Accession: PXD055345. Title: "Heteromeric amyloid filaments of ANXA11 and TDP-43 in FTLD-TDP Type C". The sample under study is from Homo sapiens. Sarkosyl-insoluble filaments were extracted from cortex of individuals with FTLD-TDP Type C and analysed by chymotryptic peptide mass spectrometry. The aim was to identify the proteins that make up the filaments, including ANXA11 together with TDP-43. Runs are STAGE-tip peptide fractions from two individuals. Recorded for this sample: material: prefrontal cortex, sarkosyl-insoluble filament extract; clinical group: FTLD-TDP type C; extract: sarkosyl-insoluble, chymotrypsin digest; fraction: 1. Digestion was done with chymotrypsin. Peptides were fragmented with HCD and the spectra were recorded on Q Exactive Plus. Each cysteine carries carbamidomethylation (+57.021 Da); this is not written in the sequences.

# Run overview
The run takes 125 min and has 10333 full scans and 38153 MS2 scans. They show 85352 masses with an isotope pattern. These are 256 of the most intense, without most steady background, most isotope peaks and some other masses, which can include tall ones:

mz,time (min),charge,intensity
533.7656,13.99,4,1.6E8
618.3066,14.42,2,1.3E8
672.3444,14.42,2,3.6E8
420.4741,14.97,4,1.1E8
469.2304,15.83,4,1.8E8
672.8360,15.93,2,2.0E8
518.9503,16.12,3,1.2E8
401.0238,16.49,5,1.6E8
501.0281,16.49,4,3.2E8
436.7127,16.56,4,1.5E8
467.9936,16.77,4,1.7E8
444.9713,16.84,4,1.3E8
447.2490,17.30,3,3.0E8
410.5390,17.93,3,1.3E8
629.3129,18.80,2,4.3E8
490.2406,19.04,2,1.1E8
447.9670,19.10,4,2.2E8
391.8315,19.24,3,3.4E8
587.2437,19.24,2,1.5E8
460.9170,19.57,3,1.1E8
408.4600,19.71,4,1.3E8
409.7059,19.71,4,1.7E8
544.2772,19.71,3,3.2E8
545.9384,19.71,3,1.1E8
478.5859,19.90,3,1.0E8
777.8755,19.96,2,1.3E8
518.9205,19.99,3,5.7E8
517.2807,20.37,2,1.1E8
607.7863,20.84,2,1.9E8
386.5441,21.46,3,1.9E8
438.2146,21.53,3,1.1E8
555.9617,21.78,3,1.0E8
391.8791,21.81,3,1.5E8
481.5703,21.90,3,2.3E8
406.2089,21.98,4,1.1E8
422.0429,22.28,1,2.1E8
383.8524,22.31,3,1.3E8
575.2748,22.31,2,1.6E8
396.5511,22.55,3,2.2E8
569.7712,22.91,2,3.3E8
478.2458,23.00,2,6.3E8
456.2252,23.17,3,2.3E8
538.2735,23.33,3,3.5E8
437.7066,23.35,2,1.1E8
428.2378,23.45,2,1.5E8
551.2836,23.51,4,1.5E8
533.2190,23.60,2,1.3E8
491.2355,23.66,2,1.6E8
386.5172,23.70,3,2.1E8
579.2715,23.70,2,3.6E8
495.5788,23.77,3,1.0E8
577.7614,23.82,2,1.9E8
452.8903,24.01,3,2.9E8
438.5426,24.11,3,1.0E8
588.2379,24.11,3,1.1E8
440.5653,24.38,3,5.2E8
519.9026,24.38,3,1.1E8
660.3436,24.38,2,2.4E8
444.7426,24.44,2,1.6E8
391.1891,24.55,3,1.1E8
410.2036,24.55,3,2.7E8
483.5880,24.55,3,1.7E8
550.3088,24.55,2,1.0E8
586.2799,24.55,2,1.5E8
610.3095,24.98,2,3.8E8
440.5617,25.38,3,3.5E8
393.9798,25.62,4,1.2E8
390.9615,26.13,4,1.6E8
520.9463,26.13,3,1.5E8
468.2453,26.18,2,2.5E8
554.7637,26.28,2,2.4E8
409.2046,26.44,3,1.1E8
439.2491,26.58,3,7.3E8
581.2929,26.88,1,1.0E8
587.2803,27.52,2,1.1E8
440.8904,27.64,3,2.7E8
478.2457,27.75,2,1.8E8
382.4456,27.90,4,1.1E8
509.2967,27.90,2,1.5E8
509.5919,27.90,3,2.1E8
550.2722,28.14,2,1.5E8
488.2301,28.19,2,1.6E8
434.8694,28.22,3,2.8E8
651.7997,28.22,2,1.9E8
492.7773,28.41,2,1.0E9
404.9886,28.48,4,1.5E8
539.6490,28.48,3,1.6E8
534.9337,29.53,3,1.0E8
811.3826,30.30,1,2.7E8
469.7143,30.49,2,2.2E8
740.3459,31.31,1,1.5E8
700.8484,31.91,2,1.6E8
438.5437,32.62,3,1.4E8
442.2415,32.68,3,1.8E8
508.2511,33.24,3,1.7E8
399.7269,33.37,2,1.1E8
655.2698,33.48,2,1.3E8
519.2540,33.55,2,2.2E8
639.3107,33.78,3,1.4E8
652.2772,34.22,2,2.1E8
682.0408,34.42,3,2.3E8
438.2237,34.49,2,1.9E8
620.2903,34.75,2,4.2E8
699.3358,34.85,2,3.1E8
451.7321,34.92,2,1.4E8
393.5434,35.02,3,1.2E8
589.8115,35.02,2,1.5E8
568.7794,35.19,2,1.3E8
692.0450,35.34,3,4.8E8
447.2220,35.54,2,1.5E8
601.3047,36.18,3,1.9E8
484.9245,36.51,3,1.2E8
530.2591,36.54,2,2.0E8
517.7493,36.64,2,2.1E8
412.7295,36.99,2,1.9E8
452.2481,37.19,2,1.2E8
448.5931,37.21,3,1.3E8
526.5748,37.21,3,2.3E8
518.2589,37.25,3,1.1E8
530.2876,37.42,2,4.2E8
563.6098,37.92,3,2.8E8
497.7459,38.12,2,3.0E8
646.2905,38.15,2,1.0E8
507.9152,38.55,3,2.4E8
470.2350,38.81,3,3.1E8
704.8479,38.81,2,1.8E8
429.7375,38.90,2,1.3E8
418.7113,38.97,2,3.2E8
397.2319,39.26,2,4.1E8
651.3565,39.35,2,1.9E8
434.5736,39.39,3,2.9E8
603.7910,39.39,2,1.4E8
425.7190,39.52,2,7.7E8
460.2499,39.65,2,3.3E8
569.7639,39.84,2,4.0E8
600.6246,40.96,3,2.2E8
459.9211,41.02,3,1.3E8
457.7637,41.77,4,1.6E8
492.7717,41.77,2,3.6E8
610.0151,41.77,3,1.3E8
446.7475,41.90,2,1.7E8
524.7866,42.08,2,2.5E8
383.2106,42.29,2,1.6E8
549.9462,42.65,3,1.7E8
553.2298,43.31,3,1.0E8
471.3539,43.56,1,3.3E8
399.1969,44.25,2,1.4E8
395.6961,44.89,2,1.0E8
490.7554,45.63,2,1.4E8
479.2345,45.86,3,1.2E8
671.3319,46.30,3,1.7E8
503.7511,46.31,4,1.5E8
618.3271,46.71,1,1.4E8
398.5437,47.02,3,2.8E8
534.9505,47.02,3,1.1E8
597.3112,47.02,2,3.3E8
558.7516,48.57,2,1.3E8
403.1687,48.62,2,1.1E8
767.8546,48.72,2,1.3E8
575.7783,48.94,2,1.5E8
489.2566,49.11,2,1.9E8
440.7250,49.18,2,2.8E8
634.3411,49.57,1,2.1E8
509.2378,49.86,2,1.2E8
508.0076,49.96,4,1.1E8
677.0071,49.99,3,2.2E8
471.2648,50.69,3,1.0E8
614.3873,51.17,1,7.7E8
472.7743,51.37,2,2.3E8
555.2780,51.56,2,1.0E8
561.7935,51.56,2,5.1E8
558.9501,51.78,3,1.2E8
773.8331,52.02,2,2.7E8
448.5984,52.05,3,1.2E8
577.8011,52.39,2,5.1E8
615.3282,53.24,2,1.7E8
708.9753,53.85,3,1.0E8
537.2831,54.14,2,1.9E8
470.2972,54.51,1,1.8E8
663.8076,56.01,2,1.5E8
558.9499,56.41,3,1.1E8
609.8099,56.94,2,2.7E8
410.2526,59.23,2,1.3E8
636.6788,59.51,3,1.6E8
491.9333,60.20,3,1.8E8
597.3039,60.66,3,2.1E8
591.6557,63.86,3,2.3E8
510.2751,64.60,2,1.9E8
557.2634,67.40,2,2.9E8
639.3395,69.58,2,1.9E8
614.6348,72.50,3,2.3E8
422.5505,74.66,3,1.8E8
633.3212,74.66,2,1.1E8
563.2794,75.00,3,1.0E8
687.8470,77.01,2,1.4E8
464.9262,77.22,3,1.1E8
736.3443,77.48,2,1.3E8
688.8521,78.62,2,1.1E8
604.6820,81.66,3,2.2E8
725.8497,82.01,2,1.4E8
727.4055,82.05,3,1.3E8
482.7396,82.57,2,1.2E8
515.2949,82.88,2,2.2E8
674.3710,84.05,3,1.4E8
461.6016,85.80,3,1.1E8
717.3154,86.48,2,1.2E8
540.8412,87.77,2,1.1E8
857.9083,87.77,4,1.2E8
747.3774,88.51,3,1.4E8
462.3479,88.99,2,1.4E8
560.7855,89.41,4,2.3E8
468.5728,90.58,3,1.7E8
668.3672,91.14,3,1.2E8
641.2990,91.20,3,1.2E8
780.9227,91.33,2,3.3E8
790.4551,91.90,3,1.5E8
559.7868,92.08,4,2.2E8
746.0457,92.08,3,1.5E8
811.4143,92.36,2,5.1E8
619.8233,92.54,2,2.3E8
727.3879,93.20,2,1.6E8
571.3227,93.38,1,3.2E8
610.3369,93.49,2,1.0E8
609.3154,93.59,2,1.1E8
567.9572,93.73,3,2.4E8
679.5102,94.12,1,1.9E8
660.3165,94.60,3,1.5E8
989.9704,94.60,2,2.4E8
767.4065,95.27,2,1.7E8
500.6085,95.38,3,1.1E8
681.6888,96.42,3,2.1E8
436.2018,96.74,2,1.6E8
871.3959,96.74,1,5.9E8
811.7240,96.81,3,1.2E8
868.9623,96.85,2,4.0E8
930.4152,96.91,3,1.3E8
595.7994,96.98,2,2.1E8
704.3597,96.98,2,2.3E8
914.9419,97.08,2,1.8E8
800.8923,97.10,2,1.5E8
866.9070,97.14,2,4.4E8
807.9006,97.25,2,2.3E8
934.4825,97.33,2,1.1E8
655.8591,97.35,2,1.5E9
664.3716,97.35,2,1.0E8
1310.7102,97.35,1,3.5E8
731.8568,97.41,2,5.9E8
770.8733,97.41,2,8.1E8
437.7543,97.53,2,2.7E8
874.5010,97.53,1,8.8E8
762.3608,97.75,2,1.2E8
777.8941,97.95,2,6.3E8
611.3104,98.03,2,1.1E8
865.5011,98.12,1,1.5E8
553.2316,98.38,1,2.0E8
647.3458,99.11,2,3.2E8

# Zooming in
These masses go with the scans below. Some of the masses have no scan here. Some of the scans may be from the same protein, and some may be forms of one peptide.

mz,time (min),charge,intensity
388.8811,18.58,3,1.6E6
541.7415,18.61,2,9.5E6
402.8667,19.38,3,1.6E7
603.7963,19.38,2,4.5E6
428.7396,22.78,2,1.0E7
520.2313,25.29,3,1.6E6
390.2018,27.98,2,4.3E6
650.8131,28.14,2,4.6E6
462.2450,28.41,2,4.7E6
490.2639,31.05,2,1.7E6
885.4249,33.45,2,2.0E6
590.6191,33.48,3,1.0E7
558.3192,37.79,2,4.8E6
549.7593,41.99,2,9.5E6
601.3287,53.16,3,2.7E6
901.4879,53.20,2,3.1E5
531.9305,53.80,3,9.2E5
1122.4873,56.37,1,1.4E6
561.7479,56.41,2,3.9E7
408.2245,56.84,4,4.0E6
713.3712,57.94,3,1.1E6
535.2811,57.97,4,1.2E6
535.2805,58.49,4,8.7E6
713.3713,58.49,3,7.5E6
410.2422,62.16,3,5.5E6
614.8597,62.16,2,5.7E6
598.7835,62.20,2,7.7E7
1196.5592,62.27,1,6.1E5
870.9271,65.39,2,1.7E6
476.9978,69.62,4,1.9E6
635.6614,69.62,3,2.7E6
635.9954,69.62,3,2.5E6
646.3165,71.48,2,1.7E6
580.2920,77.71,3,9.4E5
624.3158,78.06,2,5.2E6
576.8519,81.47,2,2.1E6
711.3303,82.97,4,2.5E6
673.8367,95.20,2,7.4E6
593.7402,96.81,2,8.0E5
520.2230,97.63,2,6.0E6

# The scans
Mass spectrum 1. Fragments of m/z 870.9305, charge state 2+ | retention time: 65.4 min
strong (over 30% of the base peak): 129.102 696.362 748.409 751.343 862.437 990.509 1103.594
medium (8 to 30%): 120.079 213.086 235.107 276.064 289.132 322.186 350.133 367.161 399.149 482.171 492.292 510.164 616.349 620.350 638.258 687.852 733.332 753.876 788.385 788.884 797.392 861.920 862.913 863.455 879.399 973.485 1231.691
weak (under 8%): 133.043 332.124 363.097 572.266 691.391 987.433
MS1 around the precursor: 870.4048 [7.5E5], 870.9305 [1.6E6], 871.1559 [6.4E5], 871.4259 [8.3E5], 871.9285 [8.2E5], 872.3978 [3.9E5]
Ranking:
1. FSDCKIQNGAQGIRF (prob. 99%)
Explained peaks:
| m/z | ion |
|---|---|
| 120.079 | immonium F |
| 133.043 | immonium C(cam) |
| 235.107 | b(2) |
| 276.064 | internal DC |
| 289.132 | internal CK |
| 322.186 | y(2) |
| 332.124 | b(3)-18 |
| 350.133 | b(3) |
| 363.097 | internal SDC |
| 482.171 | a(4) |
| 492.292 | y(4) |
| 510.164 | b(4) |
| 616.349 | y(11)^2 |
| 620.350 | y(5) |
| 638.258 | b(5) |
| 687.852 | y(12)-17^2 |
| 691.391 | y(6) |
| 696.362 | y(12)^2 |
| 733.332 | b(6)-18 |
| 748.409 | y(7) |
| 751.343 | b(6) |
| 753.876 | y(13)^2 |
| 788.385 | b(14)^2 |
| 788.884 | y(14)-17^2 |
| 797.392 | y(14)^2 |
| 861.920 | parent-18^2 |
| 879.399 | b(7) |
| 973.485 | y(9)-17 |
| 990.509 | y(9) |
| 1103.594 | y(10) |
| 1231.691 | y(11) |

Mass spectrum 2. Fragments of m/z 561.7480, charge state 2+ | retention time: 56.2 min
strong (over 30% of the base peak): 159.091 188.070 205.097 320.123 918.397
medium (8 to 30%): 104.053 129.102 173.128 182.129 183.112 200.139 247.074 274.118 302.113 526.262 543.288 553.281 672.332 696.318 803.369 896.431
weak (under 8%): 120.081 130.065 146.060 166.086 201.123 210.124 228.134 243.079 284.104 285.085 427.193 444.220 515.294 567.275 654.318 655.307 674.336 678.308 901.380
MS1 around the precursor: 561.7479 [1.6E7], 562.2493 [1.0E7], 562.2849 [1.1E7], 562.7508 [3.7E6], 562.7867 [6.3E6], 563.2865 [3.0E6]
Ranking:
1. KSNNVEMDW (prob. 99%)
Explained peaks:
| m/z | ion |
|---|---|
| 104.053 | immonium M |
| 159.091 | immonium W |
| 205.097 | y(1) |
| 247.074 | internal MD |
| 302.113 | y(2)-18 |
| 320.123 | y(2) |
| 427.193 | b(4)-17 |
| 444.220 | b(4) |
| 515.294 | a(5) |
| 526.262 | b(5)-17 |
| 543.288 | b(5) |
| 654.318 | b(6)-18 |
| 655.307 | b(6)-17 |
| 672.332 | b(6) |
| 803.369 | b(7) |
| 918.397 | b(8) |

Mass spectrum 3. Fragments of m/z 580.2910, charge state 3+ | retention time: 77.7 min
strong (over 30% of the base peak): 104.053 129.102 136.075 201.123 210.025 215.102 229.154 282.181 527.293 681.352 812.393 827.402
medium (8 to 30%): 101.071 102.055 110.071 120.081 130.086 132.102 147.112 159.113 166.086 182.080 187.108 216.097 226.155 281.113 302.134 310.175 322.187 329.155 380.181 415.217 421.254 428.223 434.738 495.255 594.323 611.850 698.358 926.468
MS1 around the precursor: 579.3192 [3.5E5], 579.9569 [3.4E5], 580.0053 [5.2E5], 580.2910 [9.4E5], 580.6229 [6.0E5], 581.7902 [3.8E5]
Ranking:
1. ALHVYNEVMSVGQKY as its M+1 isotope (prob. 99%)
Explained peaks:
| m/z | ion |
|---|---|
| 101.071 | immonium Q |
| 102.055 | immonium E |
| 104.053 | immonium M |
| 110.071 | immonium H |
| 136.075 | immonium Y |
| 182.080 | y(1) |
| 310.175 | y(2) |
| 322.187 | b(3) |
| 421.254 | b(4) |
| 495.255 | y(4) |
| 594.323 | y(5) |
| 681.352 | y(6) |
| 698.358 | b(6) |
| 812.393 | y(7) |
| 827.402 | b(7) |
| 926.468 | b(8) |

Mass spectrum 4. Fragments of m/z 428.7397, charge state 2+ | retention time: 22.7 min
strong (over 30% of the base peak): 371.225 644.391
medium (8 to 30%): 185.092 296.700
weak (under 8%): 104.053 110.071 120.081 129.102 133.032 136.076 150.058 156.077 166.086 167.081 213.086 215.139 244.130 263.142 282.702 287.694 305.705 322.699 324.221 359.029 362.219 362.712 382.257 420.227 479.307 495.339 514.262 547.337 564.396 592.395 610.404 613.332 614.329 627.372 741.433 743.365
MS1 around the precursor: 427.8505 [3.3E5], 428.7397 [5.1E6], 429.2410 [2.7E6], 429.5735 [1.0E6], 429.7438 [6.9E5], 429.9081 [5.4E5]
Ranking:
1. DPPRKLM (prob. 99%)
Explained peaks:
| m/z | ion |
|---|---|
| 104.053 | immonium M |
| 150.058 | y(1) |
| 185.092 | a(2) |
| 213.086 | b(2) |
| 263.142 | y(2) |
| 322.699 | y(5)^2 |
| 362.712 | y(6)-17^2 |
| 371.225 | y(6)^2 |
| 382.257 | internal PRK |
| 420.227 | parent-17^2 |
| 479.307 | internal PPRK |
| 495.339 | internal PRKL |
| 547.337 | y(4) |
| 592.395 | internal PPRKL |
| 644.391 | y(5) |

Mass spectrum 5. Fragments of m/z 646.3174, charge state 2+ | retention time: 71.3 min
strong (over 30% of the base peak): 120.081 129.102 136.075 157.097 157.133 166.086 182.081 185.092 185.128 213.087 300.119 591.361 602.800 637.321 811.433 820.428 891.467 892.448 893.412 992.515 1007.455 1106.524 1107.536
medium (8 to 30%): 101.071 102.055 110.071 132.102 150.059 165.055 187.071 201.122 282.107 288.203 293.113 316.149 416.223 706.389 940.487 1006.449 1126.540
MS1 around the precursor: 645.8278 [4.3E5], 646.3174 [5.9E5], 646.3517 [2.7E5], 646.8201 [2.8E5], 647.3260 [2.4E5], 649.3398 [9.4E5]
Ranking:
1. SPDTANDGFVRL (prob. 99%)
Explained peaks:
| m/z | ion |
|---|---|
| 120.081 | immonium F |
| 132.102 | y(1) |
| 157.097 | a(2) |
| 185.092 | b(2) |
| 213.087 | internal PD |
| 282.107 | b(3)-18 |
| 288.203 | y(2) |
| 300.119 | b(3) |
| 591.361 | y(5) |
| 602.800 | y(11)^2 |
| 706.389 | y(6) |
| 820.428 | y(7) |
| 891.467 | y(8) |
| 992.515 | y(9) |
| 1107.536 | y(10) |

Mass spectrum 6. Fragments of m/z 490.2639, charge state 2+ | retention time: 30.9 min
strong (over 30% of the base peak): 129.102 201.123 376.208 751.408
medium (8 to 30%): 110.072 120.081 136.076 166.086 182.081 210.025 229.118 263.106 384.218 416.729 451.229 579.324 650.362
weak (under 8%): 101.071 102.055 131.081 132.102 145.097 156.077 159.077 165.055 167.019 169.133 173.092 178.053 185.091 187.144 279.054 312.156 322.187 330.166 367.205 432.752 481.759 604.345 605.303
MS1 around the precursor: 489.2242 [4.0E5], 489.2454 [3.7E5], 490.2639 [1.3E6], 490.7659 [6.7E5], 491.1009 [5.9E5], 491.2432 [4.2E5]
Ranking:
1. DITAKERF (prob. 99%)
Explained peaks:
| m/z | ion |
|---|---|
| 102.055 | immonium E |
| 120.081 | immonium F |
| 145.097 | internal TA-28 |
| 166.086 | y(1) |
| 173.092 | internal TA |
| 201.123 | a(2) |
| 229.118 | b(2) |
| 312.156 | b(3)-18 |
| 322.187 | y(2) |
| 330.166 | b(3) |
| 367.205 | y(6)-18^2 |
| 376.208 | y(6)^2 |
| 432.752 | y(7)^2 |
| 451.229 | y(3) |
| 579.324 | y(4) |
| 650.362 | y(5) |
| 751.408 | y(6) |

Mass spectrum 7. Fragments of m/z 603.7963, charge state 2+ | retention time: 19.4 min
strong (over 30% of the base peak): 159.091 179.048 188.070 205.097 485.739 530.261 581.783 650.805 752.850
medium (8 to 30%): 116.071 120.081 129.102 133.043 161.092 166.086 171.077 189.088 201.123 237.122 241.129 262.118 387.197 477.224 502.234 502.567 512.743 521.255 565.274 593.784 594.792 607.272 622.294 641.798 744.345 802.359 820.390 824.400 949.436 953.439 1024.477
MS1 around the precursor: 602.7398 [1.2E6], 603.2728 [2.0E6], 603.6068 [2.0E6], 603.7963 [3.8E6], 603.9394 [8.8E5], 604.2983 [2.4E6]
Ranking:
1. TREGRPSGEAF (prob. 99%)
Explained peaks:
| m/z | ion |
|---|---|
| 120.081 | immonium F |
| 166.086 | y(1) |
| 237.122 | y(2) |
| 241.129 | b(2)-17 |
| 387.197 | b(3) |
| 477.224 | b(9)-17^2 |
| 485.739 | b(9)^2 |
| 512.743 | b(10)-17^2 |
| 521.255 | b(10)^2 |
| 594.792 | parent-18^2 |
| 607.272 | y(6) |
| 820.390 | y(8) |
| 824.400 | b(8)-17 |
| 949.436 | y(9) |
| 953.439 | b(9)-17 |
| 1024.477 | b(10)-17 |

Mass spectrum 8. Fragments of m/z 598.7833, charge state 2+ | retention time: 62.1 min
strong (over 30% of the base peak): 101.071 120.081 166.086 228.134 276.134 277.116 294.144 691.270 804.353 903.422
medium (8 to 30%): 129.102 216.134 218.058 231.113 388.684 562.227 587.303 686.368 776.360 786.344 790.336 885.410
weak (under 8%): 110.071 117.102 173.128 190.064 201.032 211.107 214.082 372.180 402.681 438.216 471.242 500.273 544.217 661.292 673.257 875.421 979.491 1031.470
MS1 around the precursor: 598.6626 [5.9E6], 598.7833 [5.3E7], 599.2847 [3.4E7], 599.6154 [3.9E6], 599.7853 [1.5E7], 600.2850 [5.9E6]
Ranking:
1. GCSKEEIVQF (prob. 99%)
Explained peaks:
| m/z | ion |
|---|---|
| 101.071 | immonium Q |
| 120.081 | immonium F |
| 166.086 | y(1) |
| 190.064 | a(2) |
| 216.134 | internal SK |
| 218.058 | b(2) |
| 228.134 | internal VQ |
| 276.134 | y(2)-18 |
| 277.116 | y(2)-17 |
| 294.144 | y(2) |
| 402.681 | b(7)^2 |
| 471.242 | internal EEIV |
| 500.273 | internal KEEI |
| 544.217 | b(5)-18 |
| 562.227 | b(5) |
| 673.257 | b(6)-18 |
| 691.270 | b(6) |
| 776.360 | a(7) |
| 786.344 | b(7)-18 |
| 804.353 | b(7) |
| 875.421 | a(8) |
| 885.410 | b(8)-18 |
| 903.422 | b(8) |
| 1031.470 | b(9) |

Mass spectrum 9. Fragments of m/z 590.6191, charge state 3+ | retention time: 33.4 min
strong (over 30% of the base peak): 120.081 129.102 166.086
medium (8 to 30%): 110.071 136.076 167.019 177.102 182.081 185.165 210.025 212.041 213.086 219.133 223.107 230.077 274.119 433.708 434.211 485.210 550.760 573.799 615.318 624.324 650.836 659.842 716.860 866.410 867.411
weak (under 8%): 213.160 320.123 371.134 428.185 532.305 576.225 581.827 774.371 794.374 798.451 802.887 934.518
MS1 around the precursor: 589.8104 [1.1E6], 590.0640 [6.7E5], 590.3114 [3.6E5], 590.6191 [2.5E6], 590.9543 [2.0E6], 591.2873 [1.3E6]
Ranking:
1. VLKHTGPNSPDTANDGF (prob. 99%)
Explained peaks:
| m/z | ion |
|---|---|
| 110.071 | immonium H |
| 120.081 | immonium F |
| 166.086 | y(1) |
| 185.165 | a(2) |
| 213.086 | internal PD |
| 213.160 | b(2) |
| 223.107 | y(2) |
| 230.077 | internal ND |
| 320.123 | y(3)-18 |
| 573.799 | b(11)^2 |
| 615.318 | b(12)-18^2 |
| 624.324 | b(12)^2 |
| 650.836 | b(13)-18^2 |
| 659.842 | b(13)^2 |
| 716.860 | b(14)^2 |
| 774.371 | b(15)^2 |
| 794.374 | b(16)-17^2 |
| 802.887 | b(16)^2 |
| 934.518 | b(9) |

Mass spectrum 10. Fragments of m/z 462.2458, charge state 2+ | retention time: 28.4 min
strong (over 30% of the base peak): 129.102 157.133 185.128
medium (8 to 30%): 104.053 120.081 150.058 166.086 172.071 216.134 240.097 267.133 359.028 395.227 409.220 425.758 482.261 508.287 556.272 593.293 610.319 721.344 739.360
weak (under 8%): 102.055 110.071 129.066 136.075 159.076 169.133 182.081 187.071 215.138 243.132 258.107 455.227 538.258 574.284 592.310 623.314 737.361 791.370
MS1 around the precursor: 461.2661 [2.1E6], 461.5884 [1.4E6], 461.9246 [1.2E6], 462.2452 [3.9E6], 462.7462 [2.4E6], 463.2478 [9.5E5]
Ranking:
1. ALEQSKTF (prob. 99%)
Explained peaks:
| m/z | ion |
|---|---|
| 102.055 | immonium E |
| 120.081 | immonium F |
| 157.133 | a(2) |
| 166.086 | y(1) |
| 185.128 | b(2) |
| 215.138 | internal LE-28 |
| 216.134 | internal SK |
| 240.097 | internal EQ-18 |
| 243.132 | internal LE |
| 258.107 | internal EQ |
| 267.133 | y(2) |
| 395.227 | y(3) |
| 482.261 | y(4) |
| 592.310 | y(5)-18 |
| 593.293 | y(5)-17 |
| 610.319 | y(5) |
| 721.344 | y(6)-18 |
| 739.360 | y(6) |
Likely interfering peptide: ADNDVSRF [z=2] - b(2) 187.071, y(3) 409.220, y(4) 508.287, y(5) 623.314, y(6) 737.361

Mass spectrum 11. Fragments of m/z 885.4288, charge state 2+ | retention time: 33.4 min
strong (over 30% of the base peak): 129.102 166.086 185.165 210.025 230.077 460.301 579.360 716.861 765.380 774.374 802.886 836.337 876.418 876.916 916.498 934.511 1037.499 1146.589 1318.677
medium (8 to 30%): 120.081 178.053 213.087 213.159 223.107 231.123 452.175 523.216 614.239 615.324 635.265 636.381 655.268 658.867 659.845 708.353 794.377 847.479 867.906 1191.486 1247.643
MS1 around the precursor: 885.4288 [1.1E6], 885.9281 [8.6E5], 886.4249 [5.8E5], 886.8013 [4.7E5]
Same neutral mass as scan 9, at another charge and at about the same time. Shared peaks include that scan's b(2), b(9), b(13)^2, b(14)^2, b(15)^2, b(16)^2, y(1) and y(2).
Ranking:
1. VLKHTGPNSPDTANDGF (prob. 99%)
Explained peaks:
| m/z | ion |
|---|---|
| 120.081 | immonium F |
| 166.086 | y(1) |
| 185.165 | a(2) |
| 213.087 | internal PD |
| 213.159 | b(2) |
| 223.107 | y(2) |
| 230.077 | internal ND |
| 452.175 | y(4) |
| 460.301 | b(4)-18 |
| 523.216 | y(5) |
| 579.360 | b(5) |
| 614.239 | internal PDTAND |
| 615.324 | b(12)-18^2 |
| 636.381 | b(6) |
| 659.845 | b(13)^2 |
| 708.353 | b(14)-17^2 |
| 716.861 | b(14)^2 |
| 765.380 | b(15)-18^2 |
| 774.374 | b(15)^2 |
| 794.377 | b(16)-17^2 |
| 802.886 | b(16)^2 |
| 836.337 | y(8) |
| 847.479 | b(8) |
| 876.418 | parent-18^2 |
| 876.916 | parent-17^2 |
| 916.498 | b(9)-18 |
| 934.511 | b(9) |
| 1146.589 | b(11) |
| 1191.486 | y(12) |
| 1247.643 | b(12) |
| 1318.677 | b(13) |

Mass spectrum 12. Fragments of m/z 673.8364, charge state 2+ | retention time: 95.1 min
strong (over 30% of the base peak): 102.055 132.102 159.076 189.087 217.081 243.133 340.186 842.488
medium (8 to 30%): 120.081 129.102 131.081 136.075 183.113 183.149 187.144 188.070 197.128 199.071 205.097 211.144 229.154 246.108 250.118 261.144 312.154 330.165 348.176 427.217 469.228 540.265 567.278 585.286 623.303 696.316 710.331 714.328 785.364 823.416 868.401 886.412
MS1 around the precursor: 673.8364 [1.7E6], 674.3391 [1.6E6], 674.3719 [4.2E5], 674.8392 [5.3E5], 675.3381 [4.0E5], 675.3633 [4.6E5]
Ranking:
1. SASPLEEATLSEL (prob. 99%)
Explained peaks:
| m/z | ion |
|---|---|
| 102.055 | immonium E |
| 131.081 | a(2) |
| 132.102 | y(1) |
| 159.076 | b(2) |
| 183.149 | internal PL-28 |
| 189.087 | internal SE-28 |
| 199.071 | internal SE-18 |
| 211.144 | internal PL |
| 217.081 | internal SE |
| 243.133 | y(2)-18 |
| 246.108 | b(3) |
| 261.144 | y(2) |
| 330.165 | y(3)-18 |
| 340.186 | internal PLE |
| 348.176 | y(3) |
| 427.217 | internal SPLE |
| 469.228 | internal PLEE |
| 540.265 | internal PLEEA |
| 567.278 | b(6)-18 |
| 585.286 | b(6) |
| 696.316 | b(7)-18 |
| 714.328 | b(7) |
| 785.364 | b(8) |
| 868.401 | b(9)-18 |
| 886.412 | b(9) |

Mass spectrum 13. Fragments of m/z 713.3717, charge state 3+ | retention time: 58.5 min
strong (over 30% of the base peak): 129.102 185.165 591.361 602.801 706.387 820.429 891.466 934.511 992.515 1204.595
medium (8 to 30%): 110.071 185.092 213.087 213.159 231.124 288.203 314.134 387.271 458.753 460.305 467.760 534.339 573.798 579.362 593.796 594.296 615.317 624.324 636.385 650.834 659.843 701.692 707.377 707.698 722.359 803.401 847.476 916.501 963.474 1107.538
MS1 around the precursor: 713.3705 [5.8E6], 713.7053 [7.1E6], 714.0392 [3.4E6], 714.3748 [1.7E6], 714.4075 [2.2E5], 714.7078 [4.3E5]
Against scan 11, this peptide measures about 368.25 Da heavier. The peaks in common include scan 11's b(2), b(5), b(6), b(8), b(9) and b(13)^2. Shifted by that mass: that scan's y(1) to 534.339 (y(4) here), y(2) to 591.361 (y(5) here), y(4) to 820.429 (y(7) here), y(5) to 891.466 (y(8) here), y(8) to 1204.595 (y(11) here).
Ranking:
1. VLKHTGPNSPDTANDGFVRL (prob. 99%)
Explained peaks:
| m/z | ion |
|---|---|
| 110.071 | immonium H |
| 185.092 | internal SP |
| 185.165 | a(2) |
| 213.087 | internal PD |
| 213.159 | b(2) |
| 288.203 | y(2) |
| 314.134 | internal PDT |
| 387.271 | y(3) |
| 458.753 | b(9)-18^2 |
| 460.305 | b(4)-18 |
| 467.760 | b(9)^2 |
| 534.339 | y(4) |
| 573.798 | b(11)^2 |
| 579.362 | b(5) |
| 591.361 | y(5) |
| 593.796 | y(11)-18^2 |
| 594.296 | y(11)-18^2 13C |
| 602.801 | y(11)^2 |
| 615.317 | b(12)-18^2 |
| 624.324 | b(12)^2 |
| 636.385 | b(6) |
| 650.834 | b(13)-18^2 |
| 659.843 | b(13)^2 |
| 706.387 | y(6) |
| 707.698 | parent-17^3 |
| 803.401 | y(7)-17 |
| 820.429 | y(7) |
| 847.476 | b(8) |
| 891.466 | y(8) |
| 916.501 | b(9)-18 |
| 934.511 | b(9) |
| 963.474 | y(18)^2 |
| 992.515 | y(9) |
| 1107.538 | y(10) |
| 1204.595 | y(11) |

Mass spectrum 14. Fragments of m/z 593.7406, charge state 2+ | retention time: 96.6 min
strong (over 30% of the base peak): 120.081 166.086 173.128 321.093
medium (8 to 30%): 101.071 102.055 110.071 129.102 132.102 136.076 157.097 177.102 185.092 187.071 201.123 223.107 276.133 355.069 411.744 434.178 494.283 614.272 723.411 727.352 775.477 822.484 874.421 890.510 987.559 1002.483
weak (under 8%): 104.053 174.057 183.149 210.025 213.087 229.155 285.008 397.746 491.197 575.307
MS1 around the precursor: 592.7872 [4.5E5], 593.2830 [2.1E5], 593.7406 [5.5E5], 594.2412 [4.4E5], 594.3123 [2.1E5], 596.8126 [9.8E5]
Ranking:
1. (ac)-MM(ox)LGTEGGEGF (prob. 95%)
Explained peaks:
| m/z | ion |
|---|---|
| 102.055 | immonium E |
| 104.053 | immonium M |
| 120.081 | immonium F |
| 166.086 | y(1) |
| 174.057 | b(1) |
| 187.071 | internal EG |
| 223.107 | y(2) |
| 321.093 | b(2) |
| 434.178 | b(3) |
| 491.197 | b(4) |

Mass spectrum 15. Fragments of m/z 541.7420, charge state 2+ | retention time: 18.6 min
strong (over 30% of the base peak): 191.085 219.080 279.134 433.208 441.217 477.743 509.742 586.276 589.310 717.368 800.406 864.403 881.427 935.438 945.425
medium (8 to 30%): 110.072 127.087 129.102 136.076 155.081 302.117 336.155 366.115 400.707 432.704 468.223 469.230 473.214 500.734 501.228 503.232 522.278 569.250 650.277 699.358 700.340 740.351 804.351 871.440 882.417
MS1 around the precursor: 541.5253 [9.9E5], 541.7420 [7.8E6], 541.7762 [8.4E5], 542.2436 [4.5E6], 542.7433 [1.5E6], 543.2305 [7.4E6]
Ranking:
1. M(ox)AM(ox)QRPGPY (prob. 99%)
Explained peaks:
| m/z | ion |
|---|---|
| 136.076 | immonium Y |
| 155.081 | b(2)-64 |
| 191.085 | a(2) |
| 219.080 | b(2) |
| 279.134 | y(2) |
| 302.117 | b(3)-64 |
| 336.155 | y(3) |
| 366.115 | b(3) |
| 400.707 | y(7)-64^2 |
| 432.704 | y(7)^2 |
| 433.208 | y(4) |
| 468.223 | y(8)^2 |
| 509.742 | parent-64^2 |
| 586.276 | b(5)-64 |
| 589.310 | y(5) |
| 650.277 | b(5) |
| 700.340 | y(6)-17 |
| 717.368 | y(6) |
| 740.351 | b(7)-64 |
| 800.406 | y(7)-64 |
| 804.351 | b(7) |
| 864.403 | y(7) |
| 871.440 | y(8)-64 |
| 935.438 | y(8) |

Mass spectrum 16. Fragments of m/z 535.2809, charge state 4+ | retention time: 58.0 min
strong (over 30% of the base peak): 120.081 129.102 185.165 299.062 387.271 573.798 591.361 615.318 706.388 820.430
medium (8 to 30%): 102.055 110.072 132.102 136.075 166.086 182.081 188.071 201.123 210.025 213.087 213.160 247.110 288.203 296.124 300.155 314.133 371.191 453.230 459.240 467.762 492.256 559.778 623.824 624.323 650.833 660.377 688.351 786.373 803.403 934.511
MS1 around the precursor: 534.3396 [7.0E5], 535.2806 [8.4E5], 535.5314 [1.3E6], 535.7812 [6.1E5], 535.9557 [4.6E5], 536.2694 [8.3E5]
The same neutral mass as scan 13, at another charge. The peaks in common include scan 13's b(9)^2, b(11)^2, b(12)^2, y(2), y(3), y(5), y(6) and y(7).
Ranking:
1. VLKHTGPNSPDTANDGFVRL (prob. 99%)
Explained peaks:
| m/z | ion |
|---|---|
| 110.072 | immonium H |
| 120.081 | immonium F |
| 132.102 | y(1) |
| 185.165 | a(2) |
| 213.087 | internal PD |
| 213.160 | b(2) |
| 288.203 | y(2) |
| 296.124 | internal PDT-18 |
| 314.133 | internal PDT |
| 387.271 | y(3) |
| 467.762 | b(9)^2 |
| 573.798 | b(11)^2 |
| 591.361 | y(5) |
| 615.318 | b(12)-18^2 |
| 624.323 | b(12)^2 |
| 650.833 | b(13)-18^2 |
| 706.388 | y(6) |
| 803.403 | y(7)-17 |
| 820.430 | y(7) |
| 934.511 | b(9) |

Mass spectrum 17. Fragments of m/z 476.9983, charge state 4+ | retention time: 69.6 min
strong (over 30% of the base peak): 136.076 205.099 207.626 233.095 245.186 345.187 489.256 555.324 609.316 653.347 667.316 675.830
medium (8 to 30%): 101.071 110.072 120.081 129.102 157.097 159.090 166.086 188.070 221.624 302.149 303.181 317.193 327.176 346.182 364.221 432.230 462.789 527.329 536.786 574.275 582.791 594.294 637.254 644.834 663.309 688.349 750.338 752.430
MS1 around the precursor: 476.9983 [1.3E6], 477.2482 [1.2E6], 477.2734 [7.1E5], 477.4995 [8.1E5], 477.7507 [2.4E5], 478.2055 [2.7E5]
Ranking:
1. RTSPLYDRLDAQGARW (prob. 99%)
Explained peaks:
| m/z | ion |
|---|---|
| 101.071 | immonium Q |
| 136.076 | immonium Y |
| 159.090 | immonium W |
| 205.099 | y(1) |
| 221.624 | b(4)^2 |
| 317.193 | a(3) |
| 327.176 | b(3)-18 |
| 345.187 | b(3) |
| 432.230 | y(3) |
| 489.256 | y(4) |
| 527.329 | a(5) |
| 536.786 | y(9)^2 |
| 555.324 | b(5) |
| 594.294 | y(10)^2 |
| 609.316 | b(10)^2 |
| 644.834 | b(11)^2 |
| 667.316 | y(11)-17^2 |
| 675.830 | y(11)^2 |
| 688.349 | y(6) |

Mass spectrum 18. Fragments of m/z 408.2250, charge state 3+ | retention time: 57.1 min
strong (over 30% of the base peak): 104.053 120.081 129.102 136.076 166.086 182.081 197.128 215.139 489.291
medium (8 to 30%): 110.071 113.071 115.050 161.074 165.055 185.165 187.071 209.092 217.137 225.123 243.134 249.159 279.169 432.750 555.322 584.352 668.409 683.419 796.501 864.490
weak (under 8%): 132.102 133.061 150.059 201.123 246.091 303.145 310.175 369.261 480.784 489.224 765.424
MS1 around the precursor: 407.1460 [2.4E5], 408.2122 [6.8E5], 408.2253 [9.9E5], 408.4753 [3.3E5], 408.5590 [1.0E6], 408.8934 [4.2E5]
Ranking:
1. GGMIVRIGEKY (prob. 99%)
Explained peaks:
| m/z | ion |
|---|---|
| 104.053 | immonium M |
| 115.050 | b(2) |
| 136.076 | immonium Y |
| 182.081 | y(1) |
| 246.091 | b(3) |
| 310.175 | y(2) |
| 369.261 | internal IVR |
| 432.750 | y(7)^2 |
| 489.291 | y(8)^2 |
| 765.424 | y(6) |
| 864.490 | y(7) |

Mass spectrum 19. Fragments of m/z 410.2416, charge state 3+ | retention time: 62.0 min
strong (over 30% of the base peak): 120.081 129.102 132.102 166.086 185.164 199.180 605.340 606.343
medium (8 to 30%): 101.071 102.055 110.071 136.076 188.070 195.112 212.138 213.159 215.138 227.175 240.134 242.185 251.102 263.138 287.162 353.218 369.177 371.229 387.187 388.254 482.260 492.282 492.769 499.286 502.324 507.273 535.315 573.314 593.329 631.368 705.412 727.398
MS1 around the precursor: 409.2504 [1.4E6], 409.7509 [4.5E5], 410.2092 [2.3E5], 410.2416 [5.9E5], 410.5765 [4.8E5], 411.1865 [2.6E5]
Ranking:
1. KLEQVEKELL (prob. 99%)
Explained peaks:
| m/z | ion |
|---|---|
| 101.071 | immonium Q |
| 102.055 | immonium E |
| 132.102 | y(1) |
| 227.175 | y(2)-18 |
| 242.185 | b(2) |
| 353.218 | b(3)-18 |
| 369.177 | internal EKE-18 |
| 371.229 | b(3) |
| 387.187 | internal EKE |
| 482.260 | b(4)-17 |
| 492.769 | b(8)^2 |
| 499.286 | b(4) |
| 502.324 | y(4) |
| 631.368 | y(5) |
| 727.398 | b(6) |

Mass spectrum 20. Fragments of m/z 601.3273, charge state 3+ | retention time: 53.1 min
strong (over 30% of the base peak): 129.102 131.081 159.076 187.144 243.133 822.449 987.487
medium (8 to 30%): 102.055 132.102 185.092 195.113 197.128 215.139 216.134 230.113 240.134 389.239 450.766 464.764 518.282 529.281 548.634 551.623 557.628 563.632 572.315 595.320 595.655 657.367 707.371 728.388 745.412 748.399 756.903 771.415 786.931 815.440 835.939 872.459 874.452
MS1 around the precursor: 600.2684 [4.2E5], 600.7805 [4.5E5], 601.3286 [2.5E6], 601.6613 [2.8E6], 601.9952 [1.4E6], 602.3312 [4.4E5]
Ranking:
1. SAASKQNKLEQVEKEL (prob. 99%)
Explained peaks:
| m/z | ion |
|---|---|
| 102.055 | immonium E |
| 131.081 | a(2) |
| 132.102 | y(1) |
| 159.076 | b(2) |
| 216.134 | internal SK |
| 230.113 | b(3) |
| 243.133 | y(2)-18 |
| 389.239 | y(3) |
| 464.764 | b(9)^2 |
| 518.282 | y(4) |
| 529.281 | b(10)^2 |
| 548.634 | y(14)^3 |
| 572.315 | y(15)^3 |
| 595.320 | parent-18^3 |
| 595.655 | parent-17^3 |
| 707.371 | b(13)^2 |
| 728.388 | y(6)-17 |
| 745.412 | y(6) |
| 771.415 | b(14)^2 |
| 786.931 | y(13)^2 |
| 815.440 | b(8) |
| 822.449 | y(14)^2 |
| 835.939 | b(15)^2 |
| 874.452 | y(7) |

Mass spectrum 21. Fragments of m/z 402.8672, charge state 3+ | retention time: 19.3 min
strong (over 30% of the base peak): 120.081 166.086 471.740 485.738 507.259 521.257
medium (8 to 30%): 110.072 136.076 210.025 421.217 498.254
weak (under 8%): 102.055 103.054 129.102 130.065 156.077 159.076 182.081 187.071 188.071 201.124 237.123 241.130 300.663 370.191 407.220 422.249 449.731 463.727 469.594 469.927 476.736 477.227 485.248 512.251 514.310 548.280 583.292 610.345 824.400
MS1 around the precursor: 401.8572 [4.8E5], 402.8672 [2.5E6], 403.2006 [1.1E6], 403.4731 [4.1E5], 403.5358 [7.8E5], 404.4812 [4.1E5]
The same neutral mass as scan 7, in a different charge state and at about the same time. The peaks in common include that scan's b(9)^2, b(10)^2, y(1) and y(2).
Ranking:
1. TREGRPSGEAF (prob. 90%)
Explained peaks:
| m/z | ion |
|---|---|
| 102.055 | immonium E |
| 120.081 | immonium F |
| 159.076 | internal EG-28 |
| 166.086 | y(1) |
| 187.071 | internal EG |
| 237.123 | y(2) |
| 241.130 | b(2)-17 |
| 300.663 | b(5)^2 |
| 421.217 | b(8)^2 |
| 476.736 | b(9)-18^2 |
| 477.227 | b(9)-17^2 |
| 485.738 | b(9)^2 |
| 512.251 | b(10)-18^2 |
| 521.257 | b(10)^2 |
| 583.292 | b(5)-17 |
| 824.400 | b(8)-17 |

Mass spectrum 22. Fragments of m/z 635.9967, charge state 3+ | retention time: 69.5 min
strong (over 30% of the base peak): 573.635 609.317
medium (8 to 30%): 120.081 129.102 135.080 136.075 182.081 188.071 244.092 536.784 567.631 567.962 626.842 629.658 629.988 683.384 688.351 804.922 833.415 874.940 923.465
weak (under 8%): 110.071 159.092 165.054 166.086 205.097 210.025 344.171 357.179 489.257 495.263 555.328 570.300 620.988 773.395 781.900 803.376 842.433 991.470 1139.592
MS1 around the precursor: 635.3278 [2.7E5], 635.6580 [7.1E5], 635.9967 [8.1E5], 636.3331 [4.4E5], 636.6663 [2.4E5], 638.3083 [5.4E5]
Ranking:
1. RTSPLYDRLDAQGARW as its M+1 isotope (prob. 99%)
Explained peaks:
| m/z | ion |
|---|---|
| 136.075 | immonium Y |
| 159.092 | immonium W |
| 205.097 | y(1) |
| 344.171 | y(2)-17 |
| 489.257 | y(4) |
| 495.263 | b(8)^2 |
| 536.784 | y(9)^2 |
| 555.328 | b(5) |
| 609.317 | b(10)^2 |
| 629.658 | parent-18^3 |
| 629.988 | parent-17^3 |
| 688.351 | y(6) |
| 803.376 | y(7) |
| 833.415 | b(7) |
| 842.433 | b(15)-17^2 |
| 874.940 | y(15)^2 |

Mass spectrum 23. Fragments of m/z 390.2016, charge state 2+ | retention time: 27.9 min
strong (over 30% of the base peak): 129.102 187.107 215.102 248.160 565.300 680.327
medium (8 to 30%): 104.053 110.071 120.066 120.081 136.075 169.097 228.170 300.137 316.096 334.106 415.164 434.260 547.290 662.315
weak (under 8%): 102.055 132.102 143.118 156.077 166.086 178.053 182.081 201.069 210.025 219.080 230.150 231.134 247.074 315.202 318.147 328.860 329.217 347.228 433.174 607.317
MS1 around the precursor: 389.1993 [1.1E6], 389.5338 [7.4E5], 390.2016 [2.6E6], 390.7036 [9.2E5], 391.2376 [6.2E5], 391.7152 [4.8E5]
Ranking:
1. VDMSVKT (prob. 99%)
Explained peaks:
| m/z | ion |
|---|---|
| 102.055 | y(1)-18 |
| 104.053 | immonium M |
| 120.066 | y(1) |
| 187.107 | a(2) |
| 201.069 | internal MS-18 |
| 215.102 | b(2) |
| 219.080 | internal MS |
| 228.170 | internal VK |
| 230.150 | y(2)-18 |
| 231.134 | y(2)-17 |
| 247.074 | internal DM |
| 248.160 | y(2) |
| 315.202 | internal SVK |
| 316.096 | internal DMS-18 |
| 318.147 | a(3) |
| 329.217 | y(3)-18 |
| 334.106 | internal DMS |
| 347.228 | y(3) |
| 415.164 | b(4)-18 |
| 433.174 | b(4) |
| 434.260 | y(4) |
| 547.290 | y(5)-18 |
| 565.300 | y(5) |
| 662.315 | y(6)-18 |
| 680.327 | y(6) |

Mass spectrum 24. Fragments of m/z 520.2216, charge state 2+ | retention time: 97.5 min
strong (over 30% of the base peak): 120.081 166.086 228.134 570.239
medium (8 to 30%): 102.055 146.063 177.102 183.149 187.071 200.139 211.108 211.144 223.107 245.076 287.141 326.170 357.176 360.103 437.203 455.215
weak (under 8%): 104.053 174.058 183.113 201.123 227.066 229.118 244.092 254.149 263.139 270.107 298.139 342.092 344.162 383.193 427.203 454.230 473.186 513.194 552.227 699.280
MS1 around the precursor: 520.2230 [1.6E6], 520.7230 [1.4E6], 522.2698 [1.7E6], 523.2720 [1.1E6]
Relative to scan 14, the neutral mass is about 147.04 Da lighter. Recurring here: that scan's b(1), y(1) and y(2). Shifted by that mass: that scan's b(3) to 287.141 (b(2) here), b(4) to 344.162 (b(3) here).
Ranking:
1. (ac)-MLGTEGGEGF (prob. 75%)
Explained peaks:
| m/z | ion |
|---|---|
| 102.055 | immonium E |
| 104.053 | immonium M |
| 120.081 | immonium F |
| 146.063 | a(1) |
| 166.086 | y(1) |
| 174.058 | b(1) |
| 223.107 | y(2) |
| 244.092 | internal EGG |
| 287.141 | b(2) |
| 344.162 | b(3) |
| 427.203 | b(4)-18 |

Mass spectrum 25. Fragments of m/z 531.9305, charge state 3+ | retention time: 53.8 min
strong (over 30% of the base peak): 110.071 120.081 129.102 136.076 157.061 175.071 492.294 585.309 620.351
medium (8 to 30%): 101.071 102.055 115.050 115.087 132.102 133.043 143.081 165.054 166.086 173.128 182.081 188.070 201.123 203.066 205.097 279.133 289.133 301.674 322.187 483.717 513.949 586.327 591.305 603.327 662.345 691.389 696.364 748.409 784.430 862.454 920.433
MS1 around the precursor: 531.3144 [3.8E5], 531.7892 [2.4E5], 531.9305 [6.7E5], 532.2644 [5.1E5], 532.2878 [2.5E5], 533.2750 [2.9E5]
Relative to scan 1, the neutral mass is about 147.08 Da lighter. Recurring here: scan 1's y(2), y(4), y(5), y(6), y(7) and y(12)^2.
Ranking:
1. SDCKIQNGAQGIRF (prob. 99%)
Explained peaks:
| m/z | ion |
|---|---|
| 101.071 | immonium Q |
| 120.081 | immonium F |
| 133.043 | immonium C(cam) |
| 166.086 | y(1) |
| 175.071 | a(2) |
| 203.066 | b(2) |
| 322.187 | y(2) |
| 492.294 | y(4) |
| 603.327 | y(5)-17 |
| 620.351 | y(5) |
| 691.389 | y(6) |
| 696.364 | y(12)^2 |
| 748.409 | y(7) |
| 862.454 | y(8) |

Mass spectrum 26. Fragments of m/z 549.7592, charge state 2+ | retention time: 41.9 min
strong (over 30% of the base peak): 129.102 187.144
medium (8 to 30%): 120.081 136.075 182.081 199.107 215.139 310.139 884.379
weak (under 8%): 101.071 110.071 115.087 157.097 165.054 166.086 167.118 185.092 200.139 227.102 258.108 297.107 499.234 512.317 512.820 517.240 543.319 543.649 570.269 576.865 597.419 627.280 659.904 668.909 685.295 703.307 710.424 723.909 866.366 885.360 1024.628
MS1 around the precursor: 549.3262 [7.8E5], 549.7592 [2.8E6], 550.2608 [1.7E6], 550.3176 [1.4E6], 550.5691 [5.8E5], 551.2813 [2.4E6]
Ranking:
1. TIEQKMADY (prob. 99%)
Explained peaks:
| m/z | ion |
|---|---|
| 101.071 | immonium Q |
| 136.075 | immonium Y |
| 182.081 | y(1) |
| 187.144 | a(2) |
| 215.139 | b(2) |
| 258.108 | internal EQ |
| 297.107 | y(2) |
| 499.234 | y(8)^2 |
| 517.240 | internal EQKM |
| 627.280 | y(5) |
| 866.366 | y(7)-18 |
| 884.379 | y(7) |

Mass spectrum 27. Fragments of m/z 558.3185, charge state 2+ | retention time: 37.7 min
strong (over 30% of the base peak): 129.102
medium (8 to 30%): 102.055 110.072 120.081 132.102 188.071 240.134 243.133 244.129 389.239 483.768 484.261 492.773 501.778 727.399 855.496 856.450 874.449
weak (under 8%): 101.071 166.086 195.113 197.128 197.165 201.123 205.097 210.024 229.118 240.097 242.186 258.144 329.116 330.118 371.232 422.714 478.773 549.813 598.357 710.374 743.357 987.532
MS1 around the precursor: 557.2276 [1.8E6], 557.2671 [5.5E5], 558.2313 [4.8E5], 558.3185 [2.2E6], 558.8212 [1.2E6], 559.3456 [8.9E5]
Ranking:
1. KIENELKEI (prob. 65%)
2. KLEQVEKEL (prob. 25%)
The evidence is split between these peptides.
Explained peaks (best match):
| m/z | ion |
|---|---|
| 102.055 | immonium E |
| 132.102 | y(1) |
| 242.186 | b(2) |
| 243.133 | y(2)-18 |
| 371.232 | b(3) |
| 389.239 | y(3) |
| 483.768 | b(8)-18^2 |
| 484.261 | b(8)-17^2 |
| 492.773 | b(8)^2 |
| 549.813 | parent-17^2 |
| 710.374 | b(6)-17 |
| 727.399 | b(6) |
| 855.496 | b(7) |
| 856.450 | y(7)-18 |
| 874.449 | y(7) |
| 987.532 | y(8) |

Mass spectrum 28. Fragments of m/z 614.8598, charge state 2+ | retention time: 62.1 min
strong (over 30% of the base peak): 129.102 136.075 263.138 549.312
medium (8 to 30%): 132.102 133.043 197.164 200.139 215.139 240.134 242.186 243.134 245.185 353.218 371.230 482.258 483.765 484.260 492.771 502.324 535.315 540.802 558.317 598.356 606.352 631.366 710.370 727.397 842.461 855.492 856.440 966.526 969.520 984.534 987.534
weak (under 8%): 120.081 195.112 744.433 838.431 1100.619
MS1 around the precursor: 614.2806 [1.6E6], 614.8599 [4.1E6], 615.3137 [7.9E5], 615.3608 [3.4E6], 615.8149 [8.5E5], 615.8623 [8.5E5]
The same neutral mass as scan 19, in a different charge state and at about the same time. The peaks in common include scan 19's b(2), b(3), b(6), b(8)^2, y(1), y(4) and y(5).
Ranking:
1. KLEQVEKELL (prob. 99%)
Explained peaks:
| m/z | ion |
|---|---|
| 132.102 | y(1) |
| 215.139 | internal LE-28 |
| 242.186 | b(2) |
| 243.134 | internal LE |
| 245.185 | y(2) |
| 353.218 | b(3)-18 |
| 371.230 | b(3) |
| 482.258 | b(4)-17 |
| 483.765 | b(8)-18^2 |
| 484.260 | b(8)-17^2 |
| 492.771 | b(8)^2 |
| 502.324 | y(4) |
| 540.802 | b(9)-17^2 |
| 549.312 | b(9)^2 |
| 598.356 | b(5) |
| 606.352 | parent-17^2 |
| 631.366 | y(5) |
| 710.370 | b(6)-17 |
| 727.397 | b(6) |
| 855.492 | b(7) |
| 966.526 | b(8)-18 |
| 969.520 | y(8)-18 |
| 984.534 | b(8) |
| 987.534 | y(8) |
| 1100.619 | y(9) |

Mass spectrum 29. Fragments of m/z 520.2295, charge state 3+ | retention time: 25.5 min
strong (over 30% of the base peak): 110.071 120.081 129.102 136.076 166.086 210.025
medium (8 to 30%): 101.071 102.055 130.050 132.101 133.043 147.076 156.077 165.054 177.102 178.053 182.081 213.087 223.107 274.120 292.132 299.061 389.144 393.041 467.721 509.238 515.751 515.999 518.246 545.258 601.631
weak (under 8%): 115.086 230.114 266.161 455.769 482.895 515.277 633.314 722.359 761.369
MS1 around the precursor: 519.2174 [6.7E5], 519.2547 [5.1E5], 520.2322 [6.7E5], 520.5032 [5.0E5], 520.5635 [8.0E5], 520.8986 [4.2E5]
Ranking:
1. KHTGPNSPDTAN(deam)DGF (prob. 85%)
Explained peaks:
| m/z | ion |
|---|---|
| 110.071 | immonium H |
| 120.081 | immonium F |
| 166.086 | y(1) |
| 213.087 | internal PD |
| 223.107 | y(2) |
| 266.161 | b(2) |
| 467.721 | b(9)^2 |
| 509.238 | b(10)-18^2 |
| 518.246 | b(10)^2 |
| 722.359 | b(7) |

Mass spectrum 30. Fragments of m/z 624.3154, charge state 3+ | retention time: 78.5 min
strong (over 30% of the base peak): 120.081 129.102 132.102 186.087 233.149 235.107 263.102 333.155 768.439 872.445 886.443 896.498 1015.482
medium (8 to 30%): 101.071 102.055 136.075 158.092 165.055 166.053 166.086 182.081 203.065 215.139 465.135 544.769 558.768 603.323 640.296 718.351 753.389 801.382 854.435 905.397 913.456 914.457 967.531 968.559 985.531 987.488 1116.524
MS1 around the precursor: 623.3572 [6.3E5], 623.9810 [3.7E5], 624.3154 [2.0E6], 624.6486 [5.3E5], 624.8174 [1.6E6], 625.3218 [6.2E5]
Ranking:
1. SDCKIQNGAQGIRFIY as its M+1 isotope (prob. 90%)
Explained peaks:
| m/z | ion |
|---|---|
| 101.071 | immonium Q |
| 120.081 | immonium F |
| 136.075 | immonium Y |
| 182.081 | y(1) |
| 203.065 | b(2) |
| 768.439 | y(6) |
| 896.498 | y(7) |
| 967.531 | y(8) |

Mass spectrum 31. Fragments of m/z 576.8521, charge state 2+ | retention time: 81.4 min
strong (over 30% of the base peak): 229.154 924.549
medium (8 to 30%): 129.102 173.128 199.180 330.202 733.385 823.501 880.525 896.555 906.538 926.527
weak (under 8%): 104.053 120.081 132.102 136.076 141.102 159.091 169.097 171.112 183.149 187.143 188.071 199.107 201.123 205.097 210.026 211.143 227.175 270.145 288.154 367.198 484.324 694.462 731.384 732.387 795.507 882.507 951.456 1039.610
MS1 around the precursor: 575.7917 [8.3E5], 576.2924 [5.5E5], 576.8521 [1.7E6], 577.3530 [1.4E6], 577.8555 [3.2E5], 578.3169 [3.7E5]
Ranking:
1. LLTRPLETPL (prob. 99%)
Explained peaks:
| m/z | ion |
|---|---|
| 132.102 | y(1) |
| 171.112 | internal TP-28 |
| 199.107 | internal TP |
| 199.180 | a(2) |
| 211.143 | y(2)-18 |
| 227.175 | b(2) |
| 229.154 | y(2) |
| 330.202 | y(3) |
| 484.324 | b(4) |
| 694.462 | b(6) |
| 795.507 | a(7) |
| 823.501 | b(7) |
| 896.555 | a(8) |
| 906.538 | b(8)-18 |
| 924.549 | b(8) |
| 926.527 | y(8) |
| 1039.610 | y(9) |

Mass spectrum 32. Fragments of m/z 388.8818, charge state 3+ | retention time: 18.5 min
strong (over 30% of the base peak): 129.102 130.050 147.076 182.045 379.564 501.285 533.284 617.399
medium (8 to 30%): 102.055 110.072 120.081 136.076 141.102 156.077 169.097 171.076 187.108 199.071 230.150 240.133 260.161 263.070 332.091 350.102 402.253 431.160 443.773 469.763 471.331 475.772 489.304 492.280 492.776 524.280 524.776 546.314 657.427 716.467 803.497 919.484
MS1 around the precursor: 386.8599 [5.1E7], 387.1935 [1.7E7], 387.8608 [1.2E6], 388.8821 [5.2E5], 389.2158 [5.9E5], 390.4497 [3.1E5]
Ranking:
1. VDM(ox)SVKTKIQ (prob. 99%)
Explained peaks:
| m/z | ion |
|---|---|
| 130.050 | y(1)-17 |
| 147.076 | y(1) |
| 187.108 | a(2) |
| 230.150 | internal KT |
| 260.161 | y(2) |
| 263.070 | internal DM(ox) |
| 332.091 | internal DM(ox)S-18 |
| 350.102 | internal DM(ox)S |
| 402.253 | y(7)^2 |
| 431.160 | b(4)-18 |
| 443.773 | y(8)-64^2 |
| 471.331 | internal KTKI |
| 475.772 | y(8)^2 |
| 489.304 | y(4) |
| 501.285 | y(9)-64^2 |
| 524.280 | y(9)-18^2 |
| 524.776 | y(9)-17^2 |
| 533.284 | y(9)^2 |
| 617.399 | y(5) |
| 716.467 | y(6) |
| 803.497 | y(7) |

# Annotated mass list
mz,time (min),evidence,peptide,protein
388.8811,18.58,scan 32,VDM(ox)SVKTKIQ,ATP5PO
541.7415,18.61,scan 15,M(ox)AM(ox)QRPGPY,HNRNPH1 (or a close relative)
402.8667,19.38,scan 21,TREGRPSGEAF,HNRNPH1 (or a close relative)
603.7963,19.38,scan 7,TREGRPSGEAF,HNRNPH1 (or a close relative)
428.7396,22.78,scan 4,DPPRKLM,HNRNPH1 (or a close relative)
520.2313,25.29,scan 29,KHTGPNSPDTAN(deam)DGF,HNRNPH1 (or a close relative)
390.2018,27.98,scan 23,VDMSVKT,ATP5PO
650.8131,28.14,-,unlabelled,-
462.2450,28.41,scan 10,ALEQSKTF,PDPR
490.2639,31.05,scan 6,DITAKERF,ATP5PO
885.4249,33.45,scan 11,VLKHTGPNSPDTANDGF,HNRNPH1 (or a close relative)
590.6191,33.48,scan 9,VLKHTGPNSPDTANDGF,HNRNPH1 (or a close relative)
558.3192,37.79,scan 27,KIENELKEI (uncertain),-
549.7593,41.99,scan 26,TIEQKMADY,PDPR
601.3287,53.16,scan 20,SAASKQNKLEQVEKEL,ATP5PO
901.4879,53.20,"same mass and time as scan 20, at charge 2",SAASKQNKLEQVEKEL,ATP5PO
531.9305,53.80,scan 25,SDCKIQNGAQGIRF,HNRNPH1
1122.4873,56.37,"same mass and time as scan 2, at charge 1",KSNNVEMDW,HNRNPH1
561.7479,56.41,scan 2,KSNNVEMDW,HNRNPH1
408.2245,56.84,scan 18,GGMIVRIGEKY,ATP5PO
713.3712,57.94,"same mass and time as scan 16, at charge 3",VLKHTGPNSPDTANDGFVRL,HNRNPH1 (or a close relative)
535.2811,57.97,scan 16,VLKHTGPNSPDTANDGFVRL,HNRNPH1 (or a close relative)
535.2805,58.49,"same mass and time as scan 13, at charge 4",VLKHTGPNSPDTANDGFVRL,HNRNPH1 (or a close relative)
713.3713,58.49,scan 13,VLKHTGPNSPDTANDGFVRL,HNRNPH1 (or a close relative)
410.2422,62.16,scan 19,KLEQVEKELL,ATP5PO
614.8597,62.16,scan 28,KLEQVEKELL,ATP5PO
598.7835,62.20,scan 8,GCSKEEIVQF,HNRNPH1 (or a close relative)
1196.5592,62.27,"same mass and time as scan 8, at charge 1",GCSKEEIVQF,HNRNPH1 (or a close relative)
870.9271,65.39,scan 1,FSDCKIQNGAQGIRF,HNRNPH1
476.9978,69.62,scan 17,RTSPLYDRLDAQGARW,PDPR
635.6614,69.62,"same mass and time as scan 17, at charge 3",RTSPLYDRLDAQGARW,PDPR
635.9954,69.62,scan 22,RTSPLYDRLDAQGARW as its M+1 isotope,PDPR
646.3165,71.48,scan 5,SPDTANDGFVRL,HNRNPH1 (or a close relative)
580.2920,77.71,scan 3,ALHVYNEVMSVGQKY as its M+1 isotope,PDPR
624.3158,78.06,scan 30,SDCKIQNGAQGIRFIY as its M+1 isotope,HNRNPH1
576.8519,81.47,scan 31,LLTRPLETPL,PDPR
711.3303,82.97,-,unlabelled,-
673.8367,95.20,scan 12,SASPLEEATLSEL,ATP5PO
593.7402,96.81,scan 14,(ac)-MM(ox)LGTEGGEGF,HNRNPH1
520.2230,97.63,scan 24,(ac)-MLGTEGGEGF (uncertain),"HNRNPH1, if the peptide is right"

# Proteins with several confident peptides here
- Scans 1, 2, 4, 5, 7, 8, 9, 11, 13, 14, 15, 16, 21, 25, 29 and 30: 13 peptides of Heterogeneous nuclear ribonucleoprotein H (HNRNPH1, P31943). These scans cover residues 1-11, 31-58, 87-115, 121-130 and 196-210 of its 449 residues. 8 of the peptides could also come from a close relative. Scan 24 may belong here too.
- Scans 3, 10, 17, 22, 26 and 31: 5 peptides of Pyruvate dehydrogenase phosphatase regulatory subunit, mitochondrial (PDPR, Q8NCN5). These scans cover residues 96-104, 268-277, 458-473, 494-501 and 686-700 of its 879 residues.
- Scans 6, 12, 18, 19, 20, 23, 28 and 32: 7 peptides of ATP synthase peripheral stalk subunit OSCP, mitochondrial (ATP5PO, P48047). These scans cover residues 47-63, 94-101, 145-157 and 183-203 of its 213 residues.